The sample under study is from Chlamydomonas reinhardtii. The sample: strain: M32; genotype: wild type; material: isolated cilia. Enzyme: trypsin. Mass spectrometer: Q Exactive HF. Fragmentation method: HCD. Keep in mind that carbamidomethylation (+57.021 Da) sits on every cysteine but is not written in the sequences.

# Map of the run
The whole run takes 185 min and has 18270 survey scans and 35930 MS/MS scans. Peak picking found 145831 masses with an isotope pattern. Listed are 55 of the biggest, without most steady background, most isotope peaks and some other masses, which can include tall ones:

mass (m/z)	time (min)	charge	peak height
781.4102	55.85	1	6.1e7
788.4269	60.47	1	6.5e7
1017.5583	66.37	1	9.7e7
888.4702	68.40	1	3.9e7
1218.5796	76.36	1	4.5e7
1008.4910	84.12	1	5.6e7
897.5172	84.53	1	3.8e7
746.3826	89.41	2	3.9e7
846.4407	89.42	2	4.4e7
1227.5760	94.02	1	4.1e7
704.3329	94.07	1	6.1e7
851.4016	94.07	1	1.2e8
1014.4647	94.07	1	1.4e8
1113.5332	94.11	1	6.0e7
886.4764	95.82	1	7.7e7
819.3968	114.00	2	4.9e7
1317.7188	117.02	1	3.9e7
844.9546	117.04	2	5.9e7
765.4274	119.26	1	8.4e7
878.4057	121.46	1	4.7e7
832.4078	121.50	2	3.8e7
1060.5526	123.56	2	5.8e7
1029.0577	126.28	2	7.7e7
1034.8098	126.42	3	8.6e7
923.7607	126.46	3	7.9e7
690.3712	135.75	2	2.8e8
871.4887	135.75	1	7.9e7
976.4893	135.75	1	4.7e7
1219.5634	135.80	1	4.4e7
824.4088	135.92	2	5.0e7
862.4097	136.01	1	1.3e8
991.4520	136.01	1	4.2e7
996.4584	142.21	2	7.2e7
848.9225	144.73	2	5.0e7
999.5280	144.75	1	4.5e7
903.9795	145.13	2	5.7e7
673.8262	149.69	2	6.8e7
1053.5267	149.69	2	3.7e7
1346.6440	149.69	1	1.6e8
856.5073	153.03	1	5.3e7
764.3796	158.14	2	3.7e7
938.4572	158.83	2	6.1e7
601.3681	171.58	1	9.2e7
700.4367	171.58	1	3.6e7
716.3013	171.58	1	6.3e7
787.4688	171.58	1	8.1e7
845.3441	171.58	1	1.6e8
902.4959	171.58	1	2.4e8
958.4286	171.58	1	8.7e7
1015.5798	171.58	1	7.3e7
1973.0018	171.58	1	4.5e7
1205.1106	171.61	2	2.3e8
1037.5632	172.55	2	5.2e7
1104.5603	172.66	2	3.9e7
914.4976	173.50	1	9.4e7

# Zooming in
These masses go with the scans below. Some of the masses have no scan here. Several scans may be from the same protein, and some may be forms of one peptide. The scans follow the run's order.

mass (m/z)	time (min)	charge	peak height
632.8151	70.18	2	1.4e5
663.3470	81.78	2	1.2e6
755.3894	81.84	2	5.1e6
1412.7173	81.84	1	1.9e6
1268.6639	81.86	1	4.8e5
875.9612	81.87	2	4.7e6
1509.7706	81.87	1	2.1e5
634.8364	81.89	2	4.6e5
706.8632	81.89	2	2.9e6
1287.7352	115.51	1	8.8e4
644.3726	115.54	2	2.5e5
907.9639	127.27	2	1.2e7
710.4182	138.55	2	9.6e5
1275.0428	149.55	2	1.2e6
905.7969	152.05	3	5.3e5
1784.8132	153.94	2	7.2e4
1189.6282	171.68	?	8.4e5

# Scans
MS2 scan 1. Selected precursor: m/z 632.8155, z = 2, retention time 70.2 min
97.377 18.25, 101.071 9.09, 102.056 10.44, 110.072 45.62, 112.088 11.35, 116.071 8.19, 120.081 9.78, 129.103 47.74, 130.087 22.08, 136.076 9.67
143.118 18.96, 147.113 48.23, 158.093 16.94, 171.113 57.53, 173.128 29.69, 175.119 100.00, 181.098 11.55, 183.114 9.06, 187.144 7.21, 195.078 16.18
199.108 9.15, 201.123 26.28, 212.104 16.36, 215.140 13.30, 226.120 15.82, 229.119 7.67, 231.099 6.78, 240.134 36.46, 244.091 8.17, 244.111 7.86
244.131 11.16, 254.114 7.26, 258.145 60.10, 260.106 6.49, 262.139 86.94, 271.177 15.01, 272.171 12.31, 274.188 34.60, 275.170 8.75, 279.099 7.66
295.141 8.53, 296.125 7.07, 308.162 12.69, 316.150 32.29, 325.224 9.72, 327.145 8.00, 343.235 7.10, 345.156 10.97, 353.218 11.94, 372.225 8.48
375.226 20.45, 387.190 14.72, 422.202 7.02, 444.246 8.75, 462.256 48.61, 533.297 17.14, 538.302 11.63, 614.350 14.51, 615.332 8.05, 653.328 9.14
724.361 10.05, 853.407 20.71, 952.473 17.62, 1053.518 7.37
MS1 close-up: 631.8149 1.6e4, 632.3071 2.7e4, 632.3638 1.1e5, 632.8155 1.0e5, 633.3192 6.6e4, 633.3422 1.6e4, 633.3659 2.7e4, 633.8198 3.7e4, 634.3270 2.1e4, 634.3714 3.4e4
Annotated peaks: y1 at 175.119, y4 at 538.302, y5 at 653.328, y6 at 724.361, y7 at 853.407, y8 at 952.473, y9 at 1053.518, b2 at 212.104, y1-NH3 at 158.093, y3-NH3 at 422.202, b2-NH3 at 195.078, b3-H2O at 295.141, b3-NH3 at 296.125, Imm-E at 102.056, Imm-R-NH3 at 112.088, Imm-Y at 136.076
Possible sequences:
1. NPTVEADVYTR (prob. 99%)
From: phosphopyruvate hydratase (CHLRE_12g513200v5, A8JH98)

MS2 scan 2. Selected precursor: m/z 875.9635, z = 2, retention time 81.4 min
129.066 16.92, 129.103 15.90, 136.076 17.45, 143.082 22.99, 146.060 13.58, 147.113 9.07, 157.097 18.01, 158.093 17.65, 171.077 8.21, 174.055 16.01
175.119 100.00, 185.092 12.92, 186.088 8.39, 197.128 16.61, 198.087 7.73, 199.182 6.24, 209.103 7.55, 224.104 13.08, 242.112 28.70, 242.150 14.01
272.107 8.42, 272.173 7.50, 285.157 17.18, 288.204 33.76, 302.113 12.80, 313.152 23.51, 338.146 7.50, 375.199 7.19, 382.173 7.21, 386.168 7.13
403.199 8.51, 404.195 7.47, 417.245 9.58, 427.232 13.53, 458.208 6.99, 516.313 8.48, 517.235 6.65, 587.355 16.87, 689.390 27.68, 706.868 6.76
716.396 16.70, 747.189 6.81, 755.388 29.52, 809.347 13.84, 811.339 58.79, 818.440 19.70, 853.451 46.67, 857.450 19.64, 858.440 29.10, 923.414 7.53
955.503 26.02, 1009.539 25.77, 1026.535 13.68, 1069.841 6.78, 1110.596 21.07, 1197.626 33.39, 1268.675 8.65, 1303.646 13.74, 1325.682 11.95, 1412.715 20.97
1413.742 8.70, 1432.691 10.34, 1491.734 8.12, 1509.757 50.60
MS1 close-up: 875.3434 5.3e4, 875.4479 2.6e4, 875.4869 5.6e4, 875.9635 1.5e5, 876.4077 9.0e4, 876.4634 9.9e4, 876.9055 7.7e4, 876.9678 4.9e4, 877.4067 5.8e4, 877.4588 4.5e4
Annotated peaks: y1 at 175.119, y2 at 288.204, y3 at 417.245, y4 at 516.313, y5 at 587.355, y6 at 716.396, y7 at 853.451, y9 at 1009.539, y10 at 1110.596, y11 at 1197.626, y12 at 1268.675, y13 at 1325.682, y14 at 1412.715, y14^2+ at 706.868, y15 at 1509.757, y15^2+ at 755.388, b2 at 143.082, b3 at 242.150, y1-NH3 at 158.093, y15-H2O at 1491.734, GA internal at 129.066, GV-CO internal at 129.103, GV internal at 157.097, PS internal at 185.092, VP internal at 197.128, PSG-H2O internal at 224.104, PSG internal at 242.112, PSGA internal at 313.152, HEA internal at 338.146
Possible sequences:
1. AAVPSGASTGVHEAVELR (prob. 99%)
From: phosphopyruvate hydratase (CHLRE_12g513200v5, A8JH98)

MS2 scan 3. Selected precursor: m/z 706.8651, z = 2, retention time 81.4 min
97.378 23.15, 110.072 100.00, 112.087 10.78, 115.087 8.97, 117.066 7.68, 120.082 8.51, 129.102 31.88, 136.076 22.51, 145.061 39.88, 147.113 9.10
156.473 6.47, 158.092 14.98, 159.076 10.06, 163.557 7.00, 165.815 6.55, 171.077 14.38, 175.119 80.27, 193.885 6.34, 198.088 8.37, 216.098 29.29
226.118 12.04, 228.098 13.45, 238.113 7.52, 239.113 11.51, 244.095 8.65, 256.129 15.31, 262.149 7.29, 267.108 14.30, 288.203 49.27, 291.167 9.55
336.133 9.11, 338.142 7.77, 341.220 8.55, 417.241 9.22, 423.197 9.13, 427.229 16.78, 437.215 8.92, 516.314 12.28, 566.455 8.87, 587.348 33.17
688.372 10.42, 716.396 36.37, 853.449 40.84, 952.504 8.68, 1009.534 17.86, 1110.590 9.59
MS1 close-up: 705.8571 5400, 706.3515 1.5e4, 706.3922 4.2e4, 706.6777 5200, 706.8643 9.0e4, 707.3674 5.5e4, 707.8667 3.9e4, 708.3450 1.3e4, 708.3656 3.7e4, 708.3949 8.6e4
Compared with scan 2, this peptide measures about 338.20 Da lighter. The two peak together, so the shorter may have broken off the longer in the ion source. Recurring here: that scan's y2, y3, y4, y5, y6, y7, y9 and y10.
Annotated peaks: y1 at 175.119, y2 at 288.203, y3 at 417.241, y4 at 516.314, y5 at 587.348, y6 at 716.396, y7 at 853.449, y7^2+ at 427.229, y8 at 952.504, y9 at 1009.534, y10 at 1110.590, b2 at 145.061, b3 at 216.098, y1-NH3 at 158.092, b3-H2O at 198.088, a2 at 117.066, AS internal at 159.076, HE-CO internal at 239.113, HE internal at 267.108, GVHE internal at 423.197, VHEA internal at 437.215, Imm-H at 110.072, Imm-R-NH3 at 112.087
Possible sequences:
1. SGASTGVHEAVELR (prob. 99%)
From: phosphopyruvate hydratase (CHLRE_12g513200v5, A8JH98)

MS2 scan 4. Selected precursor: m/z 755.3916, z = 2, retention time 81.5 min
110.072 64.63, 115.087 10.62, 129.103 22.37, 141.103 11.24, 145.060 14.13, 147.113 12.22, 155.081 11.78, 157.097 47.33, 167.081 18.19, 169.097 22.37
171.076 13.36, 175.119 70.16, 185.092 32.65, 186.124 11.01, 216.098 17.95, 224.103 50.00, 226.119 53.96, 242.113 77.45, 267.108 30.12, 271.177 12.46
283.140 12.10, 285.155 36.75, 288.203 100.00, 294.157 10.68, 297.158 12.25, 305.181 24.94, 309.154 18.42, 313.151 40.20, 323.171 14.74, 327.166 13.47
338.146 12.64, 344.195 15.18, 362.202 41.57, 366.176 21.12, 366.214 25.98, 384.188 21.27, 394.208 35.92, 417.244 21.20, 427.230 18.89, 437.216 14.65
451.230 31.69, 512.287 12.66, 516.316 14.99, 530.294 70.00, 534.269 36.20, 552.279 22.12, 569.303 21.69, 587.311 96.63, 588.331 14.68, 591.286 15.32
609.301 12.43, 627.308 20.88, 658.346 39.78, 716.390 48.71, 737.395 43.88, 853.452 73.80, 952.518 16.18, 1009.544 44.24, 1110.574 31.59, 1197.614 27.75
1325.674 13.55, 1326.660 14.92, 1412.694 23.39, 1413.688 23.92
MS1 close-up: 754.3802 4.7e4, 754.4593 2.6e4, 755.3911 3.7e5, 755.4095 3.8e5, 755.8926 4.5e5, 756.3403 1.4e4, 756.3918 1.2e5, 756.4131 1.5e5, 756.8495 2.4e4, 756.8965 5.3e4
Compared with scan 3, this peptide measures about 97.05 Da heavier. The peaks in common include that scan's y2, y3, y4, y6, y7, y7^2+, y8 and y9. Shifted by that mass: scan 3's b2 to 242.113 (b3 here), b3 to 313.151 (b4 here).
Annotated peaks: y1 at 175.119, y2 at 288.203, y3 at 417.244, y4 at 516.316, y6 at 716.390, y7 at 853.452, y7^2+ at 427.230, y8 at 952.518, y9 at 1009.544, y11 at 1197.614, y13 at 1325.674, y14 at 1412.694, b2 at 185.092, b3 at 242.113, b4 at 313.151, y2-NH3 at 271.177, b2-H2O at 167.081, b3-H2O at 224.103, a2 at 157.097, a4 at 285.155, SG internal at 145.060, SGA internal at 216.098, HE internal at 267.108, GVH internal at 294.157, HEA internal at 338.146, VHE internal at 366.176, VHEA internal at 437.216, Imm-H at 110.072, y14 iso1 at 1413.688
Possible sequences:
1. PSGASTGVHEAVELR (prob. 99%)
From: phosphopyruvate hydratase (CHLRE_12g513200v5, A8JH98)

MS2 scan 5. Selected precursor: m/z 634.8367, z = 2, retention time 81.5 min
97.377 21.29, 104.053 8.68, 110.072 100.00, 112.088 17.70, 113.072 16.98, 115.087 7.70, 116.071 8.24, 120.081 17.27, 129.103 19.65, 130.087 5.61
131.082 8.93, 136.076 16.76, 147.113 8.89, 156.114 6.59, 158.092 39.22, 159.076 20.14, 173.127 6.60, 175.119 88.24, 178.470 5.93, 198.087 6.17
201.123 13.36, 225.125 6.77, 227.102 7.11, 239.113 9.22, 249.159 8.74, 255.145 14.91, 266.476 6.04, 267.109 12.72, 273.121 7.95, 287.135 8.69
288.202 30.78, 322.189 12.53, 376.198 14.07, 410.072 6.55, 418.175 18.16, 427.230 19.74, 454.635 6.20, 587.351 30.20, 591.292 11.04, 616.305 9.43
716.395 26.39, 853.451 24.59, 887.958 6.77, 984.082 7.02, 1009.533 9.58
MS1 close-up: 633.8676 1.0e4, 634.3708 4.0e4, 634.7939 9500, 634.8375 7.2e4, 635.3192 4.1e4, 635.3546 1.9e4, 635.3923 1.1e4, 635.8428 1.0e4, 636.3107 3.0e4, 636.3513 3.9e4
Relative to scan 3, the neutral mass is about 144.06 Da lighter. The two peak together, so the shorter may have broken off the longer in the ion source. Shared peaks include scan 3's y1, y2, y5, y6, y7, y7^2+ and y9.
Annotated peaks: y1 at 175.119, y2 at 288.202, y5 at 587.351, y6 at 716.395, y7 at 853.451, y7^2+ at 427.230, y9 at 1009.533, b2 at 159.076, y1-NH3 at 158.092, a2 at 131.082, HE-CO internal at 239.113, HE internal at 267.109, Imm-H at 110.072, Imm-R-NH3 at 112.088
Possible sequences:
1. ASTGVHEAVELR (prob. 99%)
From: phosphopyruvate hydratase (CHLRE_12g513200v5, A8JH98)

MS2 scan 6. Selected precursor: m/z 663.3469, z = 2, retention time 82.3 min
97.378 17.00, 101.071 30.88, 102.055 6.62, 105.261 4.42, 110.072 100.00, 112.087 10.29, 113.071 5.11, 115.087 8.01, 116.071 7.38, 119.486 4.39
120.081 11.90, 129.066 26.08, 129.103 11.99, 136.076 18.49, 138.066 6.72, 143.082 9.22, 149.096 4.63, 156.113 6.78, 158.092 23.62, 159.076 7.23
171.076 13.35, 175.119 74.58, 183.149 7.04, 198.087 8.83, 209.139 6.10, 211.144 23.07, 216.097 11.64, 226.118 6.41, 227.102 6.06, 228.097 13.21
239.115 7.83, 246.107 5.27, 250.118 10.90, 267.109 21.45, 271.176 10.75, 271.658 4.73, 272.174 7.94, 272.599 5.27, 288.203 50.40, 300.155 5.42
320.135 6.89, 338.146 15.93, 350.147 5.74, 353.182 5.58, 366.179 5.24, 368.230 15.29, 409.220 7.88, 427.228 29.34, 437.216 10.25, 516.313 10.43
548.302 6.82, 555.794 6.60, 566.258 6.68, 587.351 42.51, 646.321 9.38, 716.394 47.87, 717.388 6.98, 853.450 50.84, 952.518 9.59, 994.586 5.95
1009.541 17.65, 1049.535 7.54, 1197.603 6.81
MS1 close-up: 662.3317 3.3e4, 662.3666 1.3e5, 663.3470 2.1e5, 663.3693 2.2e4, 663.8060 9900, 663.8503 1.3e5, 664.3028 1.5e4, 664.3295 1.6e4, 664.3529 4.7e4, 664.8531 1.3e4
Relative to scan 5, this peptide measures about 57.02 Da heavier. Shared peaks include that scan's y1, y2, y5, y6, y7, y7^2+ and y9. Shifted by that mass: scan 5's b2 to 216.097 (b3 here).
Annotated peaks: y1 at 175.119, y2 at 288.203, y4 at 516.313, y5 at 587.351, y6 at 716.394, y7 at 853.450, y7^2+ at 427.228, y8 at 952.518, y9 at 1009.541, y10^2+ at 555.794, b2 at 129.066, b3 at 216.097, y1-NH3 at 158.092, y2-NH3 at 271.176, b3-H2O at 198.087, a2 at 101.071, AS internal at 159.076, STG-H2O internal at 228.097, HE-CO internal at 239.115, STG internal at 246.107, HE internal at 267.109, EAV internal at 300.155, HEA-H2O internal at 320.135, HEA internal at 338.146, VHE internal at 366.179, VHEA internal at 437.216, Imm-E at 102.055, Imm-H at 110.072, Imm-R-NH3 at 112.087
Possible sequences:
1. GASTGVHEAVELR (prob. 99%)
From: phosphopyruvate hydratase (CHLRE_12g513200v5, A8JH98)

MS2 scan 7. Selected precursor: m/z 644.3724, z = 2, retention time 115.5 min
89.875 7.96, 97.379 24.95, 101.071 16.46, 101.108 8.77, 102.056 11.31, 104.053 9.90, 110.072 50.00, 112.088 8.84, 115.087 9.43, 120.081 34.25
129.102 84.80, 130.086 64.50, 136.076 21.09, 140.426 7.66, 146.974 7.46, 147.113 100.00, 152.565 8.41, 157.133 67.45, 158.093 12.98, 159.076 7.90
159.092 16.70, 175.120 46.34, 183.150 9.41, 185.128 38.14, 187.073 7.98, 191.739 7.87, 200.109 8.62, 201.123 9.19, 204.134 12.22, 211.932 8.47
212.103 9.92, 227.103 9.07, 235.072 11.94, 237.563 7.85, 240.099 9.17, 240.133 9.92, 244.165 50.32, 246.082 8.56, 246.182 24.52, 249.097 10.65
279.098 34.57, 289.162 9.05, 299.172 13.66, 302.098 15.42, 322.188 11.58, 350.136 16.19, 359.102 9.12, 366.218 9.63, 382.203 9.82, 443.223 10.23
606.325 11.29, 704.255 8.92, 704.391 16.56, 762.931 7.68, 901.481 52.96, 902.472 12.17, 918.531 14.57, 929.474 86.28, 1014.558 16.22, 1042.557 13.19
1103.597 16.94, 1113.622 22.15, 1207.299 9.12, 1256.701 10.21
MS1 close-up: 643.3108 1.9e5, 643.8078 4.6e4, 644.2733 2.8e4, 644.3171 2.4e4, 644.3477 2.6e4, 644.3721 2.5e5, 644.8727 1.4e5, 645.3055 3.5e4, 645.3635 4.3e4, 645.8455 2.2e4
Annotated peaks: y1 at 147.113, y2 at 246.182, y6 at 704.391, y8 at 918.531, y10 at 1103.597, b2 at 185.128, b9 at 929.474, b10 at 1042.557, y1-H2O at 129.102, y1-NH3 at 130.086, a2 at 157.133, a9 at 901.481, a10 at 1014.558, LGQ internal at 299.172, Imm-Q at 101.071, Imm-K at 101.108
Possible sequences:
1. ALGQLTPPEIVK and a sodium ion in place of a proton (+21.982 Da), position not fixed by the fragments (prob. 90%)
From: phosphopyruvate hydratase (CHLRE_12g513200v5, A8JH98)

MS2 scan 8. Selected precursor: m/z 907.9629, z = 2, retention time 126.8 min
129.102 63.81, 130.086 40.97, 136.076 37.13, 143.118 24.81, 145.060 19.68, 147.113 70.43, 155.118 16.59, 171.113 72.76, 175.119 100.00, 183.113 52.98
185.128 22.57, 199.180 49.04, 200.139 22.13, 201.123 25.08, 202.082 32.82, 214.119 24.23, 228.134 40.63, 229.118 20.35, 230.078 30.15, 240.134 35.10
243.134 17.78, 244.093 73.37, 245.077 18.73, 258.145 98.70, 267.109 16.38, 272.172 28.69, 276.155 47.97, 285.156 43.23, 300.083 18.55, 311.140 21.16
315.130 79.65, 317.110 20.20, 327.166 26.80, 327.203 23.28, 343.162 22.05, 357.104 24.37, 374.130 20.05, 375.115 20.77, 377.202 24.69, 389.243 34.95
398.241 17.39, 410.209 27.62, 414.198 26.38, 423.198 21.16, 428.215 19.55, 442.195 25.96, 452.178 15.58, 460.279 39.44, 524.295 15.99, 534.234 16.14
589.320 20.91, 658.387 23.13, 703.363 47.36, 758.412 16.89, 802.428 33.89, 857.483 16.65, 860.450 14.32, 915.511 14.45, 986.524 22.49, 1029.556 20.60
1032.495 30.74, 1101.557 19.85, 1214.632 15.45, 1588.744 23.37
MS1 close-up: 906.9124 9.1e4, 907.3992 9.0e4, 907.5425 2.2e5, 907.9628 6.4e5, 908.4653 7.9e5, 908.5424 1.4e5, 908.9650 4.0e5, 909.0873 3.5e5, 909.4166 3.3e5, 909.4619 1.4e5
Annotated peaks: y1 at 147.113, y2 at 276.155, y3 at 389.243, y4 at 460.279, y5 at 589.320, y6 at 703.363, y7 at 802.428, y8 at 915.511, y9 at 1029.556, b2 at 171.113, b3 at 258.145, y1-H2O at 129.102, y1-NH3 at 130.086, b3-H2O at 240.134, a2 at 143.118, GLN internal at 285.156, NEA internal at 315.130, SND internal at 317.110, NLV internal at 327.203, VNE internal at 343.162, GSND internal at 374.130, GLNL internal at 398.241, EGLN internal at 414.198, NEAI internal at 428.215
Possible sequences:
1. IGSNDEGLNLVNEAIEK (prob. 99%)
From: phosphopyruvate hydratase (CHLRE_12g513200v5, A8JH98)

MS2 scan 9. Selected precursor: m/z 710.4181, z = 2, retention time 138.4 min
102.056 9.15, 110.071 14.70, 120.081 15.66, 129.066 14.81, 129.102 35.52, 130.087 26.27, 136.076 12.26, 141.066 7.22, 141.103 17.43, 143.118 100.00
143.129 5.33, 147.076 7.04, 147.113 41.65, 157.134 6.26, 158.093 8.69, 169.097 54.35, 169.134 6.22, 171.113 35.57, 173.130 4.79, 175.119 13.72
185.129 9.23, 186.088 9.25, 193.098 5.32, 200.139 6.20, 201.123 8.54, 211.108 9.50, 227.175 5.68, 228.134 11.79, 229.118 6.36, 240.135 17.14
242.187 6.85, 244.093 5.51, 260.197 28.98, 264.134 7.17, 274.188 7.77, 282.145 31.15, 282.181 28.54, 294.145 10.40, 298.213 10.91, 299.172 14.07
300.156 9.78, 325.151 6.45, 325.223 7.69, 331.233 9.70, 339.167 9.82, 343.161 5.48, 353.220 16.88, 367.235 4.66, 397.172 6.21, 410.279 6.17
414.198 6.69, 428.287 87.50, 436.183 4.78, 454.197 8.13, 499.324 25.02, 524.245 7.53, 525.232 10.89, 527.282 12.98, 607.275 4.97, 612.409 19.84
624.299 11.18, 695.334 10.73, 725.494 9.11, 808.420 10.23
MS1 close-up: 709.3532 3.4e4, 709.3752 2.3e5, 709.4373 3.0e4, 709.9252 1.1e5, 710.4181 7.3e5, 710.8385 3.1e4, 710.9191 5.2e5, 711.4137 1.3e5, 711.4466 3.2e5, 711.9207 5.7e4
Annotated peaks: y1 at 147.113, y2 at 260.197, y3 at 331.233, y4 at 428.287, y5 at 499.324, y6 at 612.409, y7 at 725.494, b2 at 171.113, b3 at 300.156, b4 at 414.198, b5 at 527.282, b6 at 624.299, b7 at 695.334, b8 at 808.420, y1-H2O at 129.102, y1-NH3 at 130.087, y2-H2O at 242.187, y4-H2O at 410.279, b3-H2O at 282.145, b4-NH3 at 397.172, b6-NH3 at 607.275, a2 at 143.118, AP-CO internal at 141.103, AI-CO internal at 157.134, AP internal at 169.097, AI internal at 185.129, NI-CO internal at 200.139, VE-CO internal at 201.123, IN(-nh3) internal at 211.108, II internal at 227.175, NI internal at 228.134, VE internal at 229.118, APA internal at 240.135, EN internal at 244.093, IAP internal at 282.181, AII internal at 298.213, NIN(-nh3) internal at 325.151, VEN internal at 343.161, IAPA internal at 353.220, ENIN(-nh3) internal at 454.197, Imm-E at 102.056
Possible sequences:
1. AVENIN(-nh3)AIIAPALK (prob. 75%)
2. another sequence or form (prob. 25%)
From: phosphopyruvate hydratase (CHLRE_12g513200v5, A8JH98), if the peptide is right

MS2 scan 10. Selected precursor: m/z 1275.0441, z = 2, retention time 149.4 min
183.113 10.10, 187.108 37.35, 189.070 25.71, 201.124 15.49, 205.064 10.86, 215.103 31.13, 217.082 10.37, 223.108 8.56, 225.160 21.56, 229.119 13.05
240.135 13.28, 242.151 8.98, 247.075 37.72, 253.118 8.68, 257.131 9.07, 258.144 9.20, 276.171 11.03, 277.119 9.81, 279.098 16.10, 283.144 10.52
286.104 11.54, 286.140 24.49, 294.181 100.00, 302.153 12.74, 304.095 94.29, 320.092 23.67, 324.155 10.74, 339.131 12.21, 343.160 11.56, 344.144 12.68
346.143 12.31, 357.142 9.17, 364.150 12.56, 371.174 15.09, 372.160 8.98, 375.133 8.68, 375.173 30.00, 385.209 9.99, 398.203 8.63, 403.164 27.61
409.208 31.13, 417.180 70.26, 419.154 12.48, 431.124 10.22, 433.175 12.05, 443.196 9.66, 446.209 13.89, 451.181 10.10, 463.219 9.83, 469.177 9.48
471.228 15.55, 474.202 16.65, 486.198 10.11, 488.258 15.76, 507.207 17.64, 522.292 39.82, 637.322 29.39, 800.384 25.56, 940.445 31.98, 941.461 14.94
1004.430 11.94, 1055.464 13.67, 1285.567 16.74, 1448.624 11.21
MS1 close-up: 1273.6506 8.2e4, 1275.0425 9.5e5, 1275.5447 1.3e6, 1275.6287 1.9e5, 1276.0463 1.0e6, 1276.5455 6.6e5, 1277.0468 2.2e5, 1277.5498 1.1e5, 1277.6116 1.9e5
Annotated peaks: y2 at 294.181, y3 at 409.208, y4 at 522.292, y5 at 637.322, y6 at 800.384, b3 at 302.153, b4 at 417.180, y2-H2O at 276.171, y8-CH4SO at 940.445, y9-CH4SO at 1055.464, y12-CH4SO at 1448.624, VAS-H2O internal at 240.135, VAS internal at 258.144, DVA internal at 286.140, GMD internal at 304.095, DGM(ox) internal at 320.092, DLD internal at 344.144, MDV internal at 346.143, SEF internal at 364.150, GMDV internal at 403.164, SSEF internal at 451.181, YDLD internal at 507.207
Possible sequences:
1. IGMDVASSEFYTEDGM(ox)YDLDFK (prob. 90%)
From: phosphopyruvate hydratase (CHLRE_12g513200v5, A8JH98)

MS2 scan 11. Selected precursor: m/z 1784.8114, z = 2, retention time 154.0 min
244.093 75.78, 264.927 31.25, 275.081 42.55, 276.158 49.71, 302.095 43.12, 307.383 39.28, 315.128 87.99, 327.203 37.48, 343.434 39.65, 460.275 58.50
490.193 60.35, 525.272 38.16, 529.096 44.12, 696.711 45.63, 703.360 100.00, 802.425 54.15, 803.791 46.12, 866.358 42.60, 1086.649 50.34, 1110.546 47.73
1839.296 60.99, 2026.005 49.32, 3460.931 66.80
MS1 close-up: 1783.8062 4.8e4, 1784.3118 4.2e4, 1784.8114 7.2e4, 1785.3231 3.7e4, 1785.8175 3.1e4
Annotated peaks: y2 at 276.158, y4 at 460.275, y6 at 703.360, y7 at 802.425, y19 at 2026.005, EGG internal at 244.093, GDE internal at 302.095, QDA internal at 315.128, NLV internal at 327.203
Possible sequences:
1. YGQDACNVGDEGGFAPNIGSNDEGLNLVNEAIEK selected as M+2 (prob. 45%)
2. YGQDACN(deam)VGDEGGFAPNIGSNDEGLNLVNEAIEK selected as M+1 (prob. 10%)
3. another sequence or form (prob. 45%)
From: phosphopyruvate hydratase (CHLRE_12g513200v5, A8JH98), if the peptide is right

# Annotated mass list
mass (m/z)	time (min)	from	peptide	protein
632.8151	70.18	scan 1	NPTVEADVYTR	phosphopyruvate hydratase (A8JH98)
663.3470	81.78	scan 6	GASTGVHEAVELR	phosphopyruvate hydratase (A8JH98)
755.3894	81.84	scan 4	PSGASTGVHEAVELR	phosphopyruvate hydratase (A8JH98)
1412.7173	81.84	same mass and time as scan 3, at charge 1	SGASTGVHEAVELR	phosphopyruvate hydratase (A8JH98)
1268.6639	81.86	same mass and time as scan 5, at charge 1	ASTGVHEAVELR	phosphopyruvate hydratase (A8JH98)
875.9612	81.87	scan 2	AAVPSGASTGVHEAVELR	phosphopyruvate hydratase (A8JH98)
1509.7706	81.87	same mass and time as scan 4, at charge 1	PSGASTGVHEAVELR	phosphopyruvate hydratase (A8JH98)
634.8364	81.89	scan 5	ASTGVHEAVELR	phosphopyruvate hydratase (A8JH98)
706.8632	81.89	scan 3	SGASTGVHEAVELR	phosphopyruvate hydratase (A8JH98)
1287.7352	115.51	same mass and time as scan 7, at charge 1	ALGQLTPPEIVK, carrying a sodium ion in place of a proton (+21.982 Da) at an undetermined site	phosphopyruvate hydratase (A8JH98)
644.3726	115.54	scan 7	ALGQLTPPEIVK, carrying a sodium ion in place of a proton (+21.982 Da) at an undetermined site	phosphopyruvate hydratase (A8JH98)
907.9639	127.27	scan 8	IGSNDEGLNLVNEAIEK	phosphopyruvate hydratase (A8JH98)
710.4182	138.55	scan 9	AVENIN(-nh3)AIIAPALK (uncertain)	phosphopyruvate hydratase (A8JH98), if the peptide is right
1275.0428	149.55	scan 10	IGMDVASSEFYTEDGM(ox)YDLDFK	phosphopyruvate hydratase (A8JH98)
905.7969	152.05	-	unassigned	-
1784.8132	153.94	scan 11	YGQDACNVGDEGGFAPNIGSNDEGLNLVNEAIEK selected as M+2 (only a guess)	phosphopyruvate hydratase (A8JH98), if the peptide is right
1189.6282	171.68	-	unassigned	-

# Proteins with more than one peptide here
- Scans 1, 2, 3, 4, 5, 6, 7, 8 and 10: 9 peptides of phosphopyruvate hydratase (CHLRE_12g513200v5, A8JH98). These scans cover residues 38-49, 61-71, 77-94, 259-275 and 284-305 of its 477 residues. Scans 9 and 11 may belong here too.